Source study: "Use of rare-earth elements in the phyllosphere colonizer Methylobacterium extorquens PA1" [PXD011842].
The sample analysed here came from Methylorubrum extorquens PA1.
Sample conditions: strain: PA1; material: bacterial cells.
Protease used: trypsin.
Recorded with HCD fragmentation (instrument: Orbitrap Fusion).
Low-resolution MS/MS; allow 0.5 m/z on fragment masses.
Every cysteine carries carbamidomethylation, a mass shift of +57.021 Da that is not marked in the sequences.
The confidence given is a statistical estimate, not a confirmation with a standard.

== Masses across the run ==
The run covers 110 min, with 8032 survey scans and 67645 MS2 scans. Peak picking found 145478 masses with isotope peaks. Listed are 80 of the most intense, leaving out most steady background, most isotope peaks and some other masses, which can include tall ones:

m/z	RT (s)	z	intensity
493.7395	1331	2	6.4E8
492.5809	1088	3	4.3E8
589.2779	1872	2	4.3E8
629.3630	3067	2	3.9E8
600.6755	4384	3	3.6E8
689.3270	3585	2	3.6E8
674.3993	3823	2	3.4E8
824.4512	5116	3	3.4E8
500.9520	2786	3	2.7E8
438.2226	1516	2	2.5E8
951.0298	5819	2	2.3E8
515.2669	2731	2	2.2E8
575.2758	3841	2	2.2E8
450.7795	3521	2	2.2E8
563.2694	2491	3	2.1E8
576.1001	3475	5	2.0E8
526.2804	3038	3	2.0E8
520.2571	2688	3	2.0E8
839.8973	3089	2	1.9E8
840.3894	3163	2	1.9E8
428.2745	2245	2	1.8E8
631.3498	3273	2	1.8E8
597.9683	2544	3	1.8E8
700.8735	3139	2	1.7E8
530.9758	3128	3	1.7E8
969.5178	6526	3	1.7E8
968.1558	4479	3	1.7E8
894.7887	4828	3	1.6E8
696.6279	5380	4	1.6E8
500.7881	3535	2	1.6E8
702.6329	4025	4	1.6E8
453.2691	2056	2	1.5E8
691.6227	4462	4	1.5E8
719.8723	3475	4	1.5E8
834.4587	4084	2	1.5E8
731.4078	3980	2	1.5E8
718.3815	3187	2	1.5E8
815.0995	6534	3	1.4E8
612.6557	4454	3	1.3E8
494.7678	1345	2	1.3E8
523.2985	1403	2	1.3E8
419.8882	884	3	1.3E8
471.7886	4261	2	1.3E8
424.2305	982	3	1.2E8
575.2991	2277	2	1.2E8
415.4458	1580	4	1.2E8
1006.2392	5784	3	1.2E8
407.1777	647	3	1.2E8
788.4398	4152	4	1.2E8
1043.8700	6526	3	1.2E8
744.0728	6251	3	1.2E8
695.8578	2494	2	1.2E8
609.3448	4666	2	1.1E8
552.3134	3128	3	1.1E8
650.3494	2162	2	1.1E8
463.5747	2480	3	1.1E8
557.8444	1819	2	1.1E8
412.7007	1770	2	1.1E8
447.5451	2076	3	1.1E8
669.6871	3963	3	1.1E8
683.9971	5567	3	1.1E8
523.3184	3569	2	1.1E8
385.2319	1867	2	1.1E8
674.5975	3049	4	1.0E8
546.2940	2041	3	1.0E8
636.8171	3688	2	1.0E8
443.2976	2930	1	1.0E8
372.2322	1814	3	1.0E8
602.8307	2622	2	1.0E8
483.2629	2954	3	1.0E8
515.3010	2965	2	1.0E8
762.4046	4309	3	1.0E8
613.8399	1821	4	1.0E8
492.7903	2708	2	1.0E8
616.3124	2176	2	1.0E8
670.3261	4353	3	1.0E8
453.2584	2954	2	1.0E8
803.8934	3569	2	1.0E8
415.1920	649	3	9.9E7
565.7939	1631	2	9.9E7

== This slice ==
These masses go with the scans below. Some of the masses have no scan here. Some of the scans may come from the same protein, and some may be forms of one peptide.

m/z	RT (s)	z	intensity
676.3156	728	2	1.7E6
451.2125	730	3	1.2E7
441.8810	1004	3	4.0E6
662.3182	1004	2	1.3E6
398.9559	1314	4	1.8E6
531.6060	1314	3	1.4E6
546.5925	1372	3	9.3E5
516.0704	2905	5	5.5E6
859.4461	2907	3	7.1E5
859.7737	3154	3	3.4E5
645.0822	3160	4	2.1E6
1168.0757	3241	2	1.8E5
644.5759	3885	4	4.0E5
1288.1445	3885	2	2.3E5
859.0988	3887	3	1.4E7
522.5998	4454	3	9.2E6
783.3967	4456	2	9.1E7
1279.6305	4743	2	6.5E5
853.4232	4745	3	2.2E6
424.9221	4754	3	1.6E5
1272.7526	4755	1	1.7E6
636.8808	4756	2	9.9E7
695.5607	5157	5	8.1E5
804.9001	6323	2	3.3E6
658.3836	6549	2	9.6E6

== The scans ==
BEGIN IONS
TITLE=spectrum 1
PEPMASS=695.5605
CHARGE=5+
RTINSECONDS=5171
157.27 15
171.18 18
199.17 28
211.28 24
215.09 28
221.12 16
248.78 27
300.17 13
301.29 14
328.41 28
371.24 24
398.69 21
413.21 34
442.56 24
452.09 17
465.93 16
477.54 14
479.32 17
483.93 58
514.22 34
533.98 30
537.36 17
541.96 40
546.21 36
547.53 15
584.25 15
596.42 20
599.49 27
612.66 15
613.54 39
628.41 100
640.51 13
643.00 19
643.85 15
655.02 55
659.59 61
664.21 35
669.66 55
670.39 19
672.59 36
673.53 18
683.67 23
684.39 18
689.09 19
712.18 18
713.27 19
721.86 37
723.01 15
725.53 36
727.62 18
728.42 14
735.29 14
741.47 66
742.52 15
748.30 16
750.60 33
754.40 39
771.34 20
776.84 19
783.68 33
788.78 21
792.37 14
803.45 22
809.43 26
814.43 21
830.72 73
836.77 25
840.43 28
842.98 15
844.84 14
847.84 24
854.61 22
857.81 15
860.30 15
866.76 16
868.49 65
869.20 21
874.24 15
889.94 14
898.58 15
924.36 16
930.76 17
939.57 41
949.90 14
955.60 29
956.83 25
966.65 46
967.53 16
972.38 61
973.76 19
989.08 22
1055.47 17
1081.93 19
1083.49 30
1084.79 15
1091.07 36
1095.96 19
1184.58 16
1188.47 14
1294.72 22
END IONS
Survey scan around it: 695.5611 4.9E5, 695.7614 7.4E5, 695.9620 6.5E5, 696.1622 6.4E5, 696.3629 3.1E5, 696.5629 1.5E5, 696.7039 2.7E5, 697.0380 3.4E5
Identified fragments:
- y4, 514.22
- y5 +N, 628.41
- y6 +L, 741.47
- y7 +I, 854.61
- y8 +T, 955.60
- y9 +Q, 1083.49
- y18^2+, 1091.07
- y23^3+, 939.57
- y24^3+ +V, 972.38
- b2 +LP, 211.28
- b11, 1294.72
- b16^2+, 989.08
- y3 or b4, 413.21
- y6 13C, 742.52
Possible peptides:
1) LPTTFVDYEIDPREYHLSTIQTILNTHTR (confidence 99%)
From: Cyclic nucleotide-binding domain-containing protein (eshA, A0A1P8QJB3, Methylorubrum extorquens)

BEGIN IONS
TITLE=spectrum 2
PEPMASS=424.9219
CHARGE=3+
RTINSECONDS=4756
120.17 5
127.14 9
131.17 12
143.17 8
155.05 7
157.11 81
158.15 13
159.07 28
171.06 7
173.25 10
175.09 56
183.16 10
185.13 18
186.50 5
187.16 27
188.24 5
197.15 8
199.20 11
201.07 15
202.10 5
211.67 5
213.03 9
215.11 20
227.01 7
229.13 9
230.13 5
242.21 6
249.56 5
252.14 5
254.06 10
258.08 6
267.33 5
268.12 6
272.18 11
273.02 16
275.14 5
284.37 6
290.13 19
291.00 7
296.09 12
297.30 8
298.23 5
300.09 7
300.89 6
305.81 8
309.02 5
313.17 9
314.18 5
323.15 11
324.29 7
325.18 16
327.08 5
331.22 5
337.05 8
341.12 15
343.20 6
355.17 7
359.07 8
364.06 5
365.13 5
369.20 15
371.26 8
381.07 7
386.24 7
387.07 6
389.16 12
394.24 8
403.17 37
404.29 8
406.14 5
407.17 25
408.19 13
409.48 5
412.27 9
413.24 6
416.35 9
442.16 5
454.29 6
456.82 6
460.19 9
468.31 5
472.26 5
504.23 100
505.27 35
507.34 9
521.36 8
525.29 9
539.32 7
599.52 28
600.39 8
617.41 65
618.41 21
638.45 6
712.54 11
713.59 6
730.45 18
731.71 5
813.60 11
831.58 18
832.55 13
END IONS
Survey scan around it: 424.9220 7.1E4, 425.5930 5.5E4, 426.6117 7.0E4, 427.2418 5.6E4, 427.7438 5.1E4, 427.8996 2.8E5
Identified fragments:
- y1 +R, 175.09
- y2 +D, 290.13
- y3 +L, 403.17
- y4 +T, 504.23
- y5 +L, 617.41
- y6 +L, 730.45
- y7 +T, 831.58
- y7^2+, 416.35
- b2 +AL, 185.13
- b4 +SA, 343.20
- b5 +V, 442.16
- y3-NH3, 386.24
- b4-H2O, 325.18
- b6-H2O, 525.29
- a2 or y1-H2O, 157.11
- b3 or b6^2+, 272.18
- y3 13C, 404.29
- y4 13C, 505.27
- y5 13C, 618.41
- y7 13C, 832.55
Possible peptides:
1) ALSAVTLLTLDR (confidence 99%)
From: Cyclic nucleotide-binding domain-containing protein (eshA, A0A1P8QJB3, Methylorubrum extorquens)

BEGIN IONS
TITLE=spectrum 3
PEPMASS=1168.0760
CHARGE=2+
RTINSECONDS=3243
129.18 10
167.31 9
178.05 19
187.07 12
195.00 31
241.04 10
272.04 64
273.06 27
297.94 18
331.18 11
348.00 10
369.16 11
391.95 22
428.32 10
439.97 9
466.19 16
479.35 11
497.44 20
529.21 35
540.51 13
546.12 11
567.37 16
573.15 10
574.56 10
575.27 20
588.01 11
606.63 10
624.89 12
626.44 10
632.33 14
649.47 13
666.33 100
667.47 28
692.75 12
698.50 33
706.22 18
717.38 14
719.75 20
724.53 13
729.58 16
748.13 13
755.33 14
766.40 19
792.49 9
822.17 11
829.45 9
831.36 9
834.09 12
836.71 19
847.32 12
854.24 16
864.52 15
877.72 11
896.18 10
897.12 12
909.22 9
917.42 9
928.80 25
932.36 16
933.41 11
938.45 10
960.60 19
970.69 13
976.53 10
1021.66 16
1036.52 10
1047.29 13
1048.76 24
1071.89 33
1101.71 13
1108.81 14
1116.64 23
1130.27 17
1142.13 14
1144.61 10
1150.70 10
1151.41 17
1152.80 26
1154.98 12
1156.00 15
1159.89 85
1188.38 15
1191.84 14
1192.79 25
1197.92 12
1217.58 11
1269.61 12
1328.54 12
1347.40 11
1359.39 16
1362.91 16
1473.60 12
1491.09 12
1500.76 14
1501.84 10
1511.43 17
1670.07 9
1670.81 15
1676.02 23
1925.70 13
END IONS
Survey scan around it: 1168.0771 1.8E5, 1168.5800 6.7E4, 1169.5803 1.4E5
Identified fragments:
- y2 +PR, 272.04
- y5 +AGE, 529.21
- y6 +H, 666.33
- y11, 1191.84
- y16, 1676.02
- b2 +GH, 195.00
- b5 +TNS, 497.44
- b7 +YG, 717.38
- b11, 1144.61
- b5-H2O, 479.35
- a6, 632.33
- b8-NH3 or y16-H2O^2+, 829.45
- p-NH3^2+, 1159.89
- y6 13C, 667.47
Possible peptides:
1) GHTNSYGEQGIELLAVHAGEPR (confidence 90%)
From: Cyclic nucleotide-binding domain-containing protein (eshA, A0A1P8QJB3, Methylorubrum extorquens)

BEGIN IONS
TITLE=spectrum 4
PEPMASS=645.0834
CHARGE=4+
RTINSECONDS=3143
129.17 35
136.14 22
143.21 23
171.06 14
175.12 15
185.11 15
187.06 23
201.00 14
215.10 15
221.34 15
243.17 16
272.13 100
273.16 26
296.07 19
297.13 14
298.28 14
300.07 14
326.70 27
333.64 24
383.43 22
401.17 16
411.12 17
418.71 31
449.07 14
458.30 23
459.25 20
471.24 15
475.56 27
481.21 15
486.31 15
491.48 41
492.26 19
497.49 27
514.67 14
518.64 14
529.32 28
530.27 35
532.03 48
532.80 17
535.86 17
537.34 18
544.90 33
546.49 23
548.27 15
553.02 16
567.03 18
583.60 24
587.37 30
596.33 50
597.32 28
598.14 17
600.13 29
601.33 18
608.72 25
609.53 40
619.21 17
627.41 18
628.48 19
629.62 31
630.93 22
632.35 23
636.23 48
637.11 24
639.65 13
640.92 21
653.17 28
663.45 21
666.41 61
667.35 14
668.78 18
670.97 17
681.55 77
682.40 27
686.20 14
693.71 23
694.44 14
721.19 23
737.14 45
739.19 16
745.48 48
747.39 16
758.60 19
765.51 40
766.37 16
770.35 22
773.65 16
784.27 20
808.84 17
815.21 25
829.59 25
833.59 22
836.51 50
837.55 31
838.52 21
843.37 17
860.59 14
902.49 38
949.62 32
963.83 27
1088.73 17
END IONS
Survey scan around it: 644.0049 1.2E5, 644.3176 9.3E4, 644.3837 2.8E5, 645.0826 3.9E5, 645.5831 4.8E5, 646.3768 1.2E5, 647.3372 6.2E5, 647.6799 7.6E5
Against scan 3, this peptide measures about 242.17 Da heavier. The peaks in common include that scan's y2, y5 and y6.
Identified fragments:
- y1 +R, 175.12
- y2 +P, 272.13
- y4 +GE, 458.30
- y5 +A, 529.32
- y6 +H, 666.41
- y7 +V, 765.51
- y8 +A, 836.51
- y9 +L, 949.62
- y10^2+ +L, 532.03
- y12^2+ +IE, 653.17
- y13^2+ +G, 681.55
- y14^2+ +Q, 745.48
- y18^2+, 963.83
- b5, 537.34
- b6^2+ +N[Deamidated], 326.70
- b8 +SY, 902.49
- b10^2+ +GE, 544.90
- b14^2+, 758.60
- b15^2+ +L, 815.21
- imm(Y), 136.14
- y6 13C, 667.35
- y7 13C, 766.37
- y8 13C, 837.55
Possible peptides:
1) LKGHTN[Deamidated]SYGEQGIELLAVHAGEPR (confidence 90%)
From: Cyclic nucleotide-binding domain-containing protein (eshA, A0A1P8QJB3, Methylorubrum extorquens)

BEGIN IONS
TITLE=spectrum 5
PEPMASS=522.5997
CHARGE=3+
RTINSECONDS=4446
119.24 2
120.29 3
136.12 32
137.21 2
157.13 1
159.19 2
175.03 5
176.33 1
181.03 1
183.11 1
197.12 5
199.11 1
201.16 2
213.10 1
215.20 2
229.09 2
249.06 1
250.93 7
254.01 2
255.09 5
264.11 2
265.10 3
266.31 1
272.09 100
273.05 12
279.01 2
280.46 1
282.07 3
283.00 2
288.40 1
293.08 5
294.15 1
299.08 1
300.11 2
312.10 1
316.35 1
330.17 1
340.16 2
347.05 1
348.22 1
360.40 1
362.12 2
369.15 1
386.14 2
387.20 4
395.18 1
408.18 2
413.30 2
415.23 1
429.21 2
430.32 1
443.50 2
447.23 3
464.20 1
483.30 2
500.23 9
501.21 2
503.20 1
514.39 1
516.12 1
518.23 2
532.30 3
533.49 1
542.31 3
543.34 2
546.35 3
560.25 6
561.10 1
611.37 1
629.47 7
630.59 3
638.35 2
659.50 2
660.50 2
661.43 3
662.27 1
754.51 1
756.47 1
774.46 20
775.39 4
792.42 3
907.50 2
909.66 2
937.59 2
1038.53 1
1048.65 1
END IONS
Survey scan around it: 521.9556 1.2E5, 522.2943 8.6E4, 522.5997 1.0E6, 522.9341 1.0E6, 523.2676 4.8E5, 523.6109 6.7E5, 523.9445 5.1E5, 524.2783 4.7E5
Identified fragments:
- y1 +R, 175.03
- y2 +P, 272.09
- y3 +D, 387.20
- y4 +I, 500.23
- y5 +E, 629.47
- y6 +Y, 792.42
- y7 +D, 907.50
- b5, 560.25
- b6 +V, 659.50
- b7 +D, 774.46
- y2-NH3, 255.09
- b5-H2O, 542.31
- a5, 532.30
- imm(Y), 136.12
- y4 13C, 501.21
- b5 13C, 561.10
- y5 13C, 630.59
Possible peptides:
1) LPTTFVDYEIDPR (confidence 98%)
From: Cyclic nucleotide-binding domain-containing protein (eshA, A0A1P8QJB3, Methylorubrum extorquens)

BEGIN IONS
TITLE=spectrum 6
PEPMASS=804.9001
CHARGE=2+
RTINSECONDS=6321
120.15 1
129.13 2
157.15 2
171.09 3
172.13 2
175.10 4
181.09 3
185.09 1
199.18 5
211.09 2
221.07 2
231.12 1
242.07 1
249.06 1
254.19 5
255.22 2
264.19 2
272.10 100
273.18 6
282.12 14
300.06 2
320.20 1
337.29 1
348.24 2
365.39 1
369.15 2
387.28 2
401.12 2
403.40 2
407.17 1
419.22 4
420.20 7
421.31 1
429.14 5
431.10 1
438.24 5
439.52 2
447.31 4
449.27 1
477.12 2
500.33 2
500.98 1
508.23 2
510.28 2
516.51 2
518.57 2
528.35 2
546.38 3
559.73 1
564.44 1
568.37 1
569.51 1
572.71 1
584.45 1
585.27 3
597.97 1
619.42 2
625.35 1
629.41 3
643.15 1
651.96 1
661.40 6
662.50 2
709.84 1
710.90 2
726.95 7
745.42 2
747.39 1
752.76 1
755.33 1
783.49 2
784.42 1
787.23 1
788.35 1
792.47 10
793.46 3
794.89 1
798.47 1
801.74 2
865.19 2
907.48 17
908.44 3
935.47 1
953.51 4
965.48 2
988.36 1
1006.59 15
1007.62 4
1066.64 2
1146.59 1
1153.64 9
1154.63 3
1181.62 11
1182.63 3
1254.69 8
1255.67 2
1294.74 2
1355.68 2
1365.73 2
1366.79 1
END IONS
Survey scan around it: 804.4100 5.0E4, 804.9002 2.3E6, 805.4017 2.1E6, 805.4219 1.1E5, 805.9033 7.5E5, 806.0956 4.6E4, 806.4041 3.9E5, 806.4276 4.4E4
Relative to scan 5, the neutral mass is about 43.01 Da heavier. Shared peaks include scan 5's y1, y2, y3, y5, y6 and y7.
Identified fragments:
- y1 +R, 175.10
- y2 +P, 272.10
- y3 +D, 387.28
- y5 +EI, 629.41
- y6 +Y, 792.47
- y7 +D, 907.48
- y8 +V, 1006.59
- y9 +F, 1153.64
- y10 +T, 1254.69
- y11 +T, 1355.68
- y12^2+ +P, 726.95
- b4-H2O, 438.24
- b5-H2O, 585.27
- a1, 129.13
- y6 13C, 793.46
- y7 13C, 908.44
- y8 13C, 1007.62
- y9 13C, 1154.63
- y10 13C, 1255.67
Possible peptides:
1) [Carbamyl]-LPTTFVDYEIDPR (confidence 90%)
From: Cyclic nucleotide-binding domain-containing protein (eshA, A0A1P8QJB3, Methylorubrum extorquens)

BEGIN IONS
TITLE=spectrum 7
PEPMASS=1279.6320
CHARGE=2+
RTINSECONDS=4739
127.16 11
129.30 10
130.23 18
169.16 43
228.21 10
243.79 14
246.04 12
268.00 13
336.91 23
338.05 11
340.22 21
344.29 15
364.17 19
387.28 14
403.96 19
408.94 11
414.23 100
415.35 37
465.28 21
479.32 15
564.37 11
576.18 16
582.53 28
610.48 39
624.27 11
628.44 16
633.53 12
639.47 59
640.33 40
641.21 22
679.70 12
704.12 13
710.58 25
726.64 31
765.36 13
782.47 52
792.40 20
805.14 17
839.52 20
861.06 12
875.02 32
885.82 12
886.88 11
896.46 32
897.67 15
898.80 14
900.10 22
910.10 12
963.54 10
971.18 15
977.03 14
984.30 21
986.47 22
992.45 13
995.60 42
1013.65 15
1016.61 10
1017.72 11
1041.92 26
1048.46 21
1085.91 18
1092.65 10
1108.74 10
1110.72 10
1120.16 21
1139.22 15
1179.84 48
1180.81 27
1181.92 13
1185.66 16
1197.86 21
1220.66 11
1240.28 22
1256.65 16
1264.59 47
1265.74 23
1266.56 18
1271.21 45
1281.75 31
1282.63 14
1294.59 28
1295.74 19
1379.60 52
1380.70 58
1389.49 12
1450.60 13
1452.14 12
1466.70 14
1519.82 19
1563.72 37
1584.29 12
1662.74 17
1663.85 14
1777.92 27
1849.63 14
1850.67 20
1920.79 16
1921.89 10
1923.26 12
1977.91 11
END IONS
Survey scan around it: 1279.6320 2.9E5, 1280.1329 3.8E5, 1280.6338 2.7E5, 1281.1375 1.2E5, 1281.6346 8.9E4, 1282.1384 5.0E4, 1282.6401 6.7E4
Identified fragments:
- y2 +VK, 246.04
- y4 +PA, 414.23
- y6 +PA, 582.53
- y7 +G, 639.47
- y8 +A, 710.58
- y9 +E, 839.52
- y10 +G, 896.46
- y11 +V, 995.60
- y12 +L, 1108.74
- y13 +A, 1179.84
- y14 +D, 1294.59
- y16 +GD, 1466.70
- y23^2+, 1139.22
- b2 +[Gln->pyro-Glu]-QG, 169.16
- b6, 610.48
- b8 +GD, 782.47
- b10 +YF, 1092.65
- b12 +GD, 1264.59
- b13 +D, 1379.60
- b14 +A, 1450.60
- b15 +L, 1563.72
- b16 +V, 1662.74
- y1-H2O, 129.30
- y1-NH3, 130.23
- y2-H2O, 228.21
- y6-H2O, 564.37
- b8-NH3, 765.36
- y4 13C, 415.35
- y13 13C, 1180.81
- b12 13C, 1265.74
- y14 13C, 1295.74
- b16 13C, 1663.85
Possible peptides:
1) [Gln->pyro-Glu]-QGLATRGDYFGDDALVGEAGPAPAVK (confidence 99%)
From: Cyclic nucleotide-binding domain-containing protein (eshA, A0A1P8QJB3, Methylorubrum extorquens)

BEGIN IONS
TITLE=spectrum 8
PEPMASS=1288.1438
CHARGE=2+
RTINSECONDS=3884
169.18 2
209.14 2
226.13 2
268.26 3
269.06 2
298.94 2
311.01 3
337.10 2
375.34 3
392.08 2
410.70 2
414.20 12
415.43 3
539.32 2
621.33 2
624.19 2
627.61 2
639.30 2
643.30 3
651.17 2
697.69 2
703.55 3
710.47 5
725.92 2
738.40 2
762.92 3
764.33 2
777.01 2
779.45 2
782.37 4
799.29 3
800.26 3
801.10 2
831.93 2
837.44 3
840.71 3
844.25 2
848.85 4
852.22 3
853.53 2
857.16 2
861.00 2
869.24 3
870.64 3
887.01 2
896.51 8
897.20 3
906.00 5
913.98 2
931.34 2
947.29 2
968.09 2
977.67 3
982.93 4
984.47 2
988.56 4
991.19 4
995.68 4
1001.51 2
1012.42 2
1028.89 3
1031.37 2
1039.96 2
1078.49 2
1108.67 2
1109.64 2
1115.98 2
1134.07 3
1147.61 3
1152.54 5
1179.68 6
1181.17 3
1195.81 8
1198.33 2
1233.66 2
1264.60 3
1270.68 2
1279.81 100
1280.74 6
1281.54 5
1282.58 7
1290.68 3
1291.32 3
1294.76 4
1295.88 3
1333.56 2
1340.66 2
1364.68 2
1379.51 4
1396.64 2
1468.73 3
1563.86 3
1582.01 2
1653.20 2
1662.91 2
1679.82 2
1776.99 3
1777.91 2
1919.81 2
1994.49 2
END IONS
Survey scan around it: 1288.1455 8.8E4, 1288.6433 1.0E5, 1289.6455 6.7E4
Compared with scan 7, this peptide measures about 17.02 Da heavier. Shared peaks include scan 7's y4, y7, y8, y10, y11, y12, y13 and y14. Shifted by that mass: scan 7's b8 to 799.29, b13 to 1396.64, b16 to 1679.82.
Identified fragments:
- y4, 414.20
- y7 +GPA, 639.30
- y8 +A, 710.47
- y10 +GE, 896.51
- y11 +V, 995.68
- y12 +L, 1108.67
- y13 +A, 1179.68
- y14 +D, 1294.76
- y18, 1776.99
- y24^2+, 1195.81
- b8, 799.29
- b13, 1396.64
- b16 +ALV, 1679.82
- y11-H2O, 977.67
- b2-NH3, 169.18
- b8-NH3, 782.37
- b12-NH3, 1264.60
- b13-NH3, 1379.51
- b15-NH3, 1563.86
- b16-NH3, 1662.91
- y14 13C, 1295.88
- y18 13C, 1777.91
Possible peptides:
1) QGLATRGDYFGDDALVGEAGPAPAVK (confidence 99%)
From: Cyclic nucleotide-binding domain-containing protein (eshA, A0A1P8QJB3, Methylorubrum extorquens)

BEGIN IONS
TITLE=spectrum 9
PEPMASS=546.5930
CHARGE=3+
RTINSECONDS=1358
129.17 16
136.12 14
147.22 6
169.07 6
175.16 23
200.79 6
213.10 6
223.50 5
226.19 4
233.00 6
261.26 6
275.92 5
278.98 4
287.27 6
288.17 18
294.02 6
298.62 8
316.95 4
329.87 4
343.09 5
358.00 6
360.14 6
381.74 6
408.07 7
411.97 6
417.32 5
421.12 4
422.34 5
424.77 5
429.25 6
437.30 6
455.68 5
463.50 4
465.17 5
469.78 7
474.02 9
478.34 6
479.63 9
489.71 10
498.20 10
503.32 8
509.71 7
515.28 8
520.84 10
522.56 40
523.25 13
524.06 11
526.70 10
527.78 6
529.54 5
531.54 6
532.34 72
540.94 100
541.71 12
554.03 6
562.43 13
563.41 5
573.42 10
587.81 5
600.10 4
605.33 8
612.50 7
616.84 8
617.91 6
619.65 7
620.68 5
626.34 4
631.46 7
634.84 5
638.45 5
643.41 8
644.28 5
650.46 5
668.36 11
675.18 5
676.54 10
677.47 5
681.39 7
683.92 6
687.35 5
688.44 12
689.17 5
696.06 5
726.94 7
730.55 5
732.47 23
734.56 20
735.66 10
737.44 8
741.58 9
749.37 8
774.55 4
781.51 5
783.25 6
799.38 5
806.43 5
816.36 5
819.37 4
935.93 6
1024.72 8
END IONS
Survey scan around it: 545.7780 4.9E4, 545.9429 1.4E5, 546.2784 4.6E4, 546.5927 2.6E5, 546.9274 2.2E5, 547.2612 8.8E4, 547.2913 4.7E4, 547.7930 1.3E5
Identified fragments:
- y1 +R, 175.16
- y4^2+ +ERD, 288.17
- y8^2+, 562.43
- y10^2+ +ID, 676.54
- b2 +[Carbamyl]-SR, 287.27
- b4 +ID, 515.28
- b5 +Q, 643.41
- b6 +Y, 806.43
- b8^2+ +QE, 532.34
- b11^2+ +ERD, 732.47
- b8-H2O^2+, 523.25
- y7^2+ or b4-NH3, 498.20
- p-H2O^3+, 540.94
- imm(Y), 136.12
Possible peptides:
1) [Carbamyl]-SRIDQYQEERDR (confidence 70%)
From: Cyclic nucleotide-binding domain-containing protein (eshA, A0A1P8QJB3, Methylorubrum extorquens), if the peptide is right

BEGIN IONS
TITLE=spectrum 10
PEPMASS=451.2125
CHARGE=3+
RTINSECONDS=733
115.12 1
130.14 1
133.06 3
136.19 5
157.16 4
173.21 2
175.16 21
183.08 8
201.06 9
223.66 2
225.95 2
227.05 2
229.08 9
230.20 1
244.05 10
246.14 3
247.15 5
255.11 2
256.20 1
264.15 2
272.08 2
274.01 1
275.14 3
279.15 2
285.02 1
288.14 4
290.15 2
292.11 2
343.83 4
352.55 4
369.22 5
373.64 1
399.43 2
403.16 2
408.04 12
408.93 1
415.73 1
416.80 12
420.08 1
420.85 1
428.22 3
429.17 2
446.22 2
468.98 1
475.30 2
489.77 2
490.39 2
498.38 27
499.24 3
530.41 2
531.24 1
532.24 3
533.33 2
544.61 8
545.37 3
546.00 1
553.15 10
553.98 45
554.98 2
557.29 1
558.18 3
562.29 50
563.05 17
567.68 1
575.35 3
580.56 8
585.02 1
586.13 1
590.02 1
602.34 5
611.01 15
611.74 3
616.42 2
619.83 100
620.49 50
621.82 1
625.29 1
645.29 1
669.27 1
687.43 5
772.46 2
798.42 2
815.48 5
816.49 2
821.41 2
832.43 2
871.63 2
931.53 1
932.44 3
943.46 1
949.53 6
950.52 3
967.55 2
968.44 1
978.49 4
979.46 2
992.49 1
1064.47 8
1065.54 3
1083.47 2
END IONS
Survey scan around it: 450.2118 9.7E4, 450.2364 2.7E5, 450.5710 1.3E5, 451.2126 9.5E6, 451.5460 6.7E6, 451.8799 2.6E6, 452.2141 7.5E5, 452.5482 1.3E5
Identified fragments:
- y1 +R, 175.16
- y2 +D, 290.15
- y3^2+ +R, 223.66
- y4 +E, 575.35
- y4^2+, 288.14
- y6^2+ +QE, 416.80
- y7^2+ +Y, 498.38
- y8^2+ +Q, 562.29
- y9^2+ +D, 619.83
- b2 +ID, 229.08
- y1-H2O, 157.16
- y3-H2O, 428.22
- y8-H2O^2+, 553.15
- y9-H2O^2+, 611.01
- a2, 201.06
- imm(Y), 136.19
Possible peptides:
1) IDQYQEERDR (confidence 99%)
From: Cyclic nucleotide-binding domain-containing protein (eshA, A0A1P8QJB3, Methylorubrum extorquens)

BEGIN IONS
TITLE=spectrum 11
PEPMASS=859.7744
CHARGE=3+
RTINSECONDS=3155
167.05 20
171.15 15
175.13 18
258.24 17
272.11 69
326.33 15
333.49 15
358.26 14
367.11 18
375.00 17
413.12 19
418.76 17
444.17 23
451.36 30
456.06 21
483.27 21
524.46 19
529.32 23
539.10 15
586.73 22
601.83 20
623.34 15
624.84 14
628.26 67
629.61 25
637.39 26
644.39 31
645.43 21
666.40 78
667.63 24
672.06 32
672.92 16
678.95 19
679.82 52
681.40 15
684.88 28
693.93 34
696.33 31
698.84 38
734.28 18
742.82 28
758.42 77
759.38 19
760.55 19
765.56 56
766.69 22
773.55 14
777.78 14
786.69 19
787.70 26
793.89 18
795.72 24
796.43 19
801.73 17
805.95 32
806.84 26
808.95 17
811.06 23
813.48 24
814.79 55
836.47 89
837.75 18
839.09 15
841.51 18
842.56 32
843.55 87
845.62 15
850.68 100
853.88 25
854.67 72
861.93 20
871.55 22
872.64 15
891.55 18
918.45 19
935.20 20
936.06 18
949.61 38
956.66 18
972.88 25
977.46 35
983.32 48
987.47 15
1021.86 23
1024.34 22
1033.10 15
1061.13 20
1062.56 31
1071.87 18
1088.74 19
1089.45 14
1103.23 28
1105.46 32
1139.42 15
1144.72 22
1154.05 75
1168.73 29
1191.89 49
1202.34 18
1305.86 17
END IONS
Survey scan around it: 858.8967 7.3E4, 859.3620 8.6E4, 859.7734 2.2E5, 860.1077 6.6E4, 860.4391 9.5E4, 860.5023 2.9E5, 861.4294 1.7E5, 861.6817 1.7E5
Identified fragments:
- y1 +R, 175.13
- y2 +P, 272.11
- y5 +AGE, 529.32
- y6 +H, 666.40
- y7 +V, 765.56
- y8 +A, 836.47
- y9 +L, 949.61
- y10 +L, 1062.56
- y11 +E, 1191.89
- y16^2+, 839.09
- y20^2+, 1071.87
- y22^2+ +GH, 1168.73
- b6^2+, 326.33
- b8^2+ +SY, 451.36
- b13^2+, 693.93
- b14^2+ +E, 758.42
- b15^2+ +L, 814.79
- b16^2+ +L, 871.55
- b18^2+ +AV, 956.66
- b21^2+ +HAG, 1089.45
- b22^2+ +E, 1154.05
- b23^2+ +P, 1202.34
- y13^2+ or y19^3+, 681.40
- p-H2O^3+, 853.88
- y7 13C, 766.69
Possible peptides:
1) LKGHTNSYGEQ[Deamidated]GIELLAVHAGEPR (confidence 45%)
2) LKGHTN[Deamidated]SYGEQGIELLAVHAGEPR (confidence 35%)
The peaks do not settle the modification site.
From: Cyclic nucleotide-binding domain-containing protein (eshA, A0A1P8QJB3, Methylorubrum extorquens)

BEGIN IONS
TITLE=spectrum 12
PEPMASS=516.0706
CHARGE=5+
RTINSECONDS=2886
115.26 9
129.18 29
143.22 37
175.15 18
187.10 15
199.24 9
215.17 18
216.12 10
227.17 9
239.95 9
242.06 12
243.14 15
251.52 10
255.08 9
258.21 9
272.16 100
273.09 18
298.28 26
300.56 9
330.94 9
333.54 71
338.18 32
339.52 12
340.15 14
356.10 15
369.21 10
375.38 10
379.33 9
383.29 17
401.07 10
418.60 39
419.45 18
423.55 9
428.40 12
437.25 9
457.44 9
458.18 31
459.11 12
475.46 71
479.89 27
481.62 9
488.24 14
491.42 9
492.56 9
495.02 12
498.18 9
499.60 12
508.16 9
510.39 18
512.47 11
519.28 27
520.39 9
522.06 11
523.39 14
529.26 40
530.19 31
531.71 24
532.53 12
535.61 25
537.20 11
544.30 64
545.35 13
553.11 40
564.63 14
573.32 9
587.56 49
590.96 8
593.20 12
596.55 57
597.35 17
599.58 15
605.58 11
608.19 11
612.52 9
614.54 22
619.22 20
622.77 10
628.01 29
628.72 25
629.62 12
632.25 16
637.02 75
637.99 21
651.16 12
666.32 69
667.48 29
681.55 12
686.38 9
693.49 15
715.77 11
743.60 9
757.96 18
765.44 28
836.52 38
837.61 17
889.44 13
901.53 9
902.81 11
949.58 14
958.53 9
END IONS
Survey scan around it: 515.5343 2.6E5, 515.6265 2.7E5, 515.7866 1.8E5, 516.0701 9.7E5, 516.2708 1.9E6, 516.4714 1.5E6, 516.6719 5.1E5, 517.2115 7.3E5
Compared with scan 4, this peptide measures about 0.99 Da lighter. Shared peaks include that scan's y2, y4, y5, y6, y7, y8, y9 and y13^2+.
Identified fragments:
- y1 +R, 175.15
- y2 +P, 272.16
- y4 +GE, 458.18
- y5 +A, 529.26
- y6 +H, 666.32
- y7 +V, 765.44
- y8 +A, 836.52
- y9 +L, 949.58
- y9^2+, 475.46
- y11^2+ +EL, 596.55
- y13^2+ +GI, 681.55
- b8, 901.53
- b9 +G, 958.53
- b9^2+, 479.89
- b10^2+ +E, 544.30
- b12^2+ +QG, 637.02
- b13^2+ +I, 693.49
- b14^2+ +E, 757.96
- b5-H2O, 519.28
- y4 13C, 459.11
- b5-H2O 13C, 520.39
- y6 13C, 667.48
- y8 13C, 837.61
Possible peptides:
1) LKGHTNSYGEQGIELLAVHAGEPR (confidence 99%)
From: Cyclic nucleotide-binding domain-containing protein (eshA, A0A1P8QJB3, Methylorubrum extorquens)

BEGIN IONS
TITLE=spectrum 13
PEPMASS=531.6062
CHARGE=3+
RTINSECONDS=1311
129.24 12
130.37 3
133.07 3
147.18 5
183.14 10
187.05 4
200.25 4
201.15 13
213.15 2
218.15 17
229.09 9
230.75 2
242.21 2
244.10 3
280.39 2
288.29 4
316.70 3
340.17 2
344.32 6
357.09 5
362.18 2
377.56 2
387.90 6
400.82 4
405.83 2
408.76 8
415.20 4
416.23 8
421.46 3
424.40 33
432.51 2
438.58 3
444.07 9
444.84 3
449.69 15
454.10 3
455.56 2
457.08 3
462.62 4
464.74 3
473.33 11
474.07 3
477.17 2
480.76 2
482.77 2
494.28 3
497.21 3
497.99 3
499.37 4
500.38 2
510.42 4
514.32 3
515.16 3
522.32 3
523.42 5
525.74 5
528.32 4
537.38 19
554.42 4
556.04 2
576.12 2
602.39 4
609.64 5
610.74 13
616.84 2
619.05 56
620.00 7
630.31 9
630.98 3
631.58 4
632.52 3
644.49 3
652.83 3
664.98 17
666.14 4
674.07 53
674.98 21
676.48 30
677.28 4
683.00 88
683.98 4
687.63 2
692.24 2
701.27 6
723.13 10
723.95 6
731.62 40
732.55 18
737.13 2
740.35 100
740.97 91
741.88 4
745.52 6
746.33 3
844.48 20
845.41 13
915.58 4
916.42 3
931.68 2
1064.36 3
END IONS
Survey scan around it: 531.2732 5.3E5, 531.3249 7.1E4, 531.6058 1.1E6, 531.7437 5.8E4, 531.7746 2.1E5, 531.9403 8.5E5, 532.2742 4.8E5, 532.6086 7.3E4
Compared with scan 10, this peptide measures about 241.18 Da heavier. Shared peaks include scan 10's b2. Moved by the same mass, divided by the ion's charge: that scan's y1 to 416.23 (y3 here), y4^2+ to 408.76 (y6^2+ here), y6^2+ to 537.38 (y8^2+ here), y7^2+ to 619.05 (y9^2+ here), y8^2+ to 683.00 (y10^2+ here).
Identified fragments:
- y1 +K, 147.18
- y3 +RL, 416.23
- y6^2+ +ERD, 408.76
- y7^2+ +E, 473.33
- y8^2+ +Q, 537.38
- y9^2+ +Y, 619.05
- y10^2+ +Q, 683.00
- y11^2+ +D, 740.35
- b2 +ID, 229.09
- b3 +Q, 357.09
- y1-H2O, 129.24
- y10-H2O^2+, 674.07
- y11-H2O^2+, 731.62
- b5-H2O, 630.31
- a2, 201.15
Possible peptides:
1) IDQYQEERDRLK (confidence 99%)
From: Cyclic nucleotide-binding domain-containing protein (eshA, A0A1P8QJB3, Methylorubrum extorquens)

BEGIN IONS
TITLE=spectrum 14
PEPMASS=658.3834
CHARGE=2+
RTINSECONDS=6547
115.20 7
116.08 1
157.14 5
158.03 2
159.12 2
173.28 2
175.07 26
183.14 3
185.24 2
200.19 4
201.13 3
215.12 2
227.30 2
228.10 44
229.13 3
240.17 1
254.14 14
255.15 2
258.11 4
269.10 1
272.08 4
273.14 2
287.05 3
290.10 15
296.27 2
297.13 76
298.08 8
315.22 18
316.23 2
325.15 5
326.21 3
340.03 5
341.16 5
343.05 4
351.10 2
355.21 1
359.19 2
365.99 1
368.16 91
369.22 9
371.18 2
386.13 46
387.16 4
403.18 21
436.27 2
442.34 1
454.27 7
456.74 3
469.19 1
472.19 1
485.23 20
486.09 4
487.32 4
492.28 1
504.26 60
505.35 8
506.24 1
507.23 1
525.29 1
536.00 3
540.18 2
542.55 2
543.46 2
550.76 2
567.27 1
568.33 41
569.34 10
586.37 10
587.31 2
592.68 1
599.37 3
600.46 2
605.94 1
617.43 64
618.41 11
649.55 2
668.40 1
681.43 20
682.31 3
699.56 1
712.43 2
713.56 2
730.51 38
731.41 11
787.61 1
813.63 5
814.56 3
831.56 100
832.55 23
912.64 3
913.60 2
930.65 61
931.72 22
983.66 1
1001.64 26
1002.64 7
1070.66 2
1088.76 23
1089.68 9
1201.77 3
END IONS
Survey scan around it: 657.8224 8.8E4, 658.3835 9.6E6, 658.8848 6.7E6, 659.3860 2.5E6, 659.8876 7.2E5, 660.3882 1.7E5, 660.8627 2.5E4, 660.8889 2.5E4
Relative to scan 2, this peptide measures about 43.01 Da heavier. Shared peaks include that scan's y1, y2, y3, y4, y5, y6 and y7. Shifted by that mass: scan 2's b2 to 228.10, b4 to 386.13, b5 to 485.23.
Identified fragments:
- y1 +R, 175.07
- y2 +D, 290.10
- y3 +L, 403.18
- y4 +T, 504.26
- y5 +L, 617.43
- y6 +L, 730.51
- y7 +T, 831.56
- y8 +V, 930.65
- y9 +A, 1001.64
- y10 +S, 1088.76
- y11 +L, 1201.77
- b1 +[Carbamyl]-A, 115.20
- b2 +L, 228.10
- b3 +S, 315.22
- b4 +A, 386.13
- b5 +V, 485.23
- b6 +T, 586.37
- y1-H2O, 157.14
- y2-H2O, 272.08
- y4-NH3, 487.32
- y5-H2O, 599.37
- y6-H2O, 712.43
- y8-H2O, 912.64
- y10-H2O, 1070.66
- b3-H2O, 297.13
- b4-H2O, 368.16
- b6-H2O, 568.33
- b7-H2O, 681.43
- a2, 200.19
- b4-H2O 13C, 369.22
- b4 13C, 387.16
- b5 13C, 486.09
- y4 13C, 505.35
- b6-H2O 13C, 569.34
- b6 13C, 587.31
- y5 13C, 618.41
- b7-H2O 13C, 682.31
- y6 13C, 731.41
- y7 13C, 832.55
- y8 13C, 931.72
- y9 13C, 1002.64
- y10 13C, 1089.68
Possible peptides:
1) [Carbamyl]-ALSAVTLLTLDR (confidence 90%)
From: Cyclic nucleotide-binding domain-containing protein (eshA, A0A1P8QJB3, Methylorubrum extorquens)

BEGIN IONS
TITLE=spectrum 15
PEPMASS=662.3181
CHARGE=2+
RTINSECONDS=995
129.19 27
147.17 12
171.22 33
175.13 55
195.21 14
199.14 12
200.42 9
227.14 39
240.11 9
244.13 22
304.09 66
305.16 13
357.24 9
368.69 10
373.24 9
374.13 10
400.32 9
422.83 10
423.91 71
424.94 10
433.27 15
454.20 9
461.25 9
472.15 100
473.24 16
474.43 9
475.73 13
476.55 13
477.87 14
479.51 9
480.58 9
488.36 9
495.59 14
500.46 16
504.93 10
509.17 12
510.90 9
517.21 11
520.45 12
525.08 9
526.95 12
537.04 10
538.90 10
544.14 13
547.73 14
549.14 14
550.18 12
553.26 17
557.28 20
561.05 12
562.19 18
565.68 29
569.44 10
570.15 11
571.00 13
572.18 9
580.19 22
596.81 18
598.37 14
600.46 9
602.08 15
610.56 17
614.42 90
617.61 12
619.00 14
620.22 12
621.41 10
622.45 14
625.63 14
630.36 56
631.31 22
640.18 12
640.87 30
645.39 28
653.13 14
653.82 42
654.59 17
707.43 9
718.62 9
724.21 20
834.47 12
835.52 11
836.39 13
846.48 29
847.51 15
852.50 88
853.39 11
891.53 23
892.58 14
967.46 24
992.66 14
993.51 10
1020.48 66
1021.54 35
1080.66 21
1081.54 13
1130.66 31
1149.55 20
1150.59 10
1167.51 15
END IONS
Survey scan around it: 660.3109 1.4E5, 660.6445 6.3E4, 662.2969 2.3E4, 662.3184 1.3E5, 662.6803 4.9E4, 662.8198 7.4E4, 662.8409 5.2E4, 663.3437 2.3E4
Identified fragments:
- y1 +R, 175.13
- y2 +E, 304.09
- y3 +E, 433.27
- y5 +YQ, 724.21
- y6 +Q, 852.50
- y7 +D, 967.46
- y8 +I, 1080.66
- y9^2+ +R, 619.00
- b2 +SR, 244.13
- b3 +I, 357.24
- b4 +D, 472.15
- b5 +Q, 600.46
- b7 +YQ, 891.53
- b8 +E, 1020.48
- b9 +E, 1149.55
- b2-NH3, 227.14
- b4-H2O, 454.20
- b4 13C, 473.24
- y6 13C, 853.39
- b7 13C, 892.58
- b8 13C, 1021.54
- y8 13C, 1081.54
- b9 13C, 1150.59
Possible peptides:
1) SRIDQYQEER (confidence 99%)
From: Cyclic nucleotide-binding domain-containing protein (eshA, A0A1P8QJB3, Methylorubrum extorquens)

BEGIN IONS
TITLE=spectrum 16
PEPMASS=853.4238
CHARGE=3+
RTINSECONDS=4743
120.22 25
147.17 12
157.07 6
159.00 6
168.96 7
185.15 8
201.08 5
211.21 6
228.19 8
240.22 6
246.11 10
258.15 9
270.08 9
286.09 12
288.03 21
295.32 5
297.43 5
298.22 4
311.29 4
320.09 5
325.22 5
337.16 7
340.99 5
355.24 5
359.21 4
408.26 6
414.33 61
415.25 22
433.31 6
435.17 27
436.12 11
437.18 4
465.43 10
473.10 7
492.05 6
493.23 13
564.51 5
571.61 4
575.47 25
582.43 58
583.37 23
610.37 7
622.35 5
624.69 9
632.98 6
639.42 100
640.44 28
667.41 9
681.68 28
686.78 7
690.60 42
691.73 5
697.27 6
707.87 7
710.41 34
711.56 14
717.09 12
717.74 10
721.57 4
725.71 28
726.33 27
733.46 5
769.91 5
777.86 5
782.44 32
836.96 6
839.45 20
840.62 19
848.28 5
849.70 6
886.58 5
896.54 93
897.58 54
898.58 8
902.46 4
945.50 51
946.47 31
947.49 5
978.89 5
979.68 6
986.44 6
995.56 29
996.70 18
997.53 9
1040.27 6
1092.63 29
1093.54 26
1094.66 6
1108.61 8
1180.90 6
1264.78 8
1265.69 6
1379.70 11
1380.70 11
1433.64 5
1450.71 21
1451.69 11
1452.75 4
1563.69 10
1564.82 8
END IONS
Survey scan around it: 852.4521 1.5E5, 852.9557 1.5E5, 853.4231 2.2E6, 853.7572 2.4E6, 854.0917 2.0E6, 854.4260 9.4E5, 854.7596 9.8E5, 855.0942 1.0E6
The same neutral mass as scan 7, at another charge and at about the same time. Recurring here: scan 7's y4, y6, y7, y8, y9, y10, y11 and y12.
Identified fragments:
- y1 +K, 147.17
- y2 +V, 246.11
- y4 +PA, 414.33
- y6 +PA, 582.43
- y7 +G, 639.42
- y8 +A, 710.41
- y9 +E, 839.45
- y10 +G, 896.54
- y11 +V, 995.56
- y12 +L, 1108.61
- b2 +[Gln->pyro-Glu]-QG, 168.96
- b6, 610.37
- b7 +G, 667.41
- b9 +DY, 945.50
- b10 +F, 1092.63
- b11^2+ +G, 575.47
- b12^2+ +D, 632.98
- b13 +D, 1379.70
- b13^2+, 690.60
- b14 +A, 1450.71
- b15 +L, 1563.69
- y2-H2O, 228.19
- b14-NH3, 1433.64
- b14-H2O^2+, 717.09
- b8 or b15^2+, 782.44
- imm(F), 120.22
- y4 13C, 415.25
- y6 13C, 583.37
- y7 13C, 640.44
- y8 13C, 711.56
- y10 13C, 897.58
- y11 13C, 996.70
- b13 13C, 1380.70
- b14 13C, 1451.69
- b15 13C, 1564.82
Possible peptides:
1) [Gln->pyro-Glu]-QGLATRGDYFGDDALVGEAGPAPAVK (confidence 99%)
From: Cyclic nucleotide-binding domain-containing protein (eshA, A0A1P8QJB3, Methylorubrum extorquens)

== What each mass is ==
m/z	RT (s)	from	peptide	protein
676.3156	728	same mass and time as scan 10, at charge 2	IDQYQEERDR	eshA
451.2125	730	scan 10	IDQYQEERDR	eshA
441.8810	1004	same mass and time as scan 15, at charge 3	SRIDQYQEER	eshA
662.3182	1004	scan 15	SRIDQYQEER	eshA
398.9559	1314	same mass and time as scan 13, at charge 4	IDQYQEERDRLK	eshA
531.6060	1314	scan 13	IDQYQEERDRLK	eshA
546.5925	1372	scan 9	[Carbamyl]-SRIDQYQEERDR (uncertain)	eshA, if the peptide is right
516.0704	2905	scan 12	LKGHTNSYGEQGIELLAVHAGEPR	eshA
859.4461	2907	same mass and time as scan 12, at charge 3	LKGHTNSYGEQGIELLAVHAGEPR	eshA
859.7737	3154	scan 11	LKGHTNSYGEQ[Deamidated]GIELLAVHAGEPR (site uncertain)	eshA
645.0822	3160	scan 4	LKGHTN[Deamidated]SYGEQGIELLAVHAGEPR	eshA
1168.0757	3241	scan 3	GHTNSYGEQGIELLAVHAGEPR	eshA
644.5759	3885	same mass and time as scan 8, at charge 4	QGLATRGDYFGDDALVGEAGPAPAVK	eshA
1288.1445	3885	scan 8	QGLATRGDYFGDDALVGEAGPAPAVK	eshA
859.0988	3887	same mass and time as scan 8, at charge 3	QGLATRGDYFGDDALVGEAGPAPAVK	eshA
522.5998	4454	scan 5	LPTTFVDYEIDPR	eshA
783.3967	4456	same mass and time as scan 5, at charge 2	LPTTFVDYEIDPR	eshA
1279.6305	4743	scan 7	[Gln->pyro-Glu]-QGLATRGDYFGDDALVGEAGPAPAVK	eshA
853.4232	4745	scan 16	[Gln->pyro-Glu]-QGLATRGDYFGDDALVGEAGPAPAVK	eshA
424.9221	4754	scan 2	ALSAVTLLTLDR	eshA
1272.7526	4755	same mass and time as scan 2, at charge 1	ALSAVTLLTLDR	eshA
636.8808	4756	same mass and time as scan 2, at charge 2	ALSAVTLLTLDR	eshA
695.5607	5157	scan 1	LPTTFVDYEIDPREYHLSTIQTILNTHTR	eshA
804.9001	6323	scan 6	[Carbamyl]-LPTTFVDYEIDPR	eshA
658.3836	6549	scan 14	[Carbamyl]-ALSAVTLLTLDR	eshA

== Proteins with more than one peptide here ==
- Scans 1, 2, 3, 4, 5, 6, 7, 8, 10, 11, 12, 13, 14, 15 and 16: 9 peptides of Cyclic nucleotide-binding domain-containing protein (eshA, A0A1P8QJB3, Methylorubrum extorquens). These scans cover residues 143-180 and 190-254 of its 463 residues. Scan 9 may belong here too.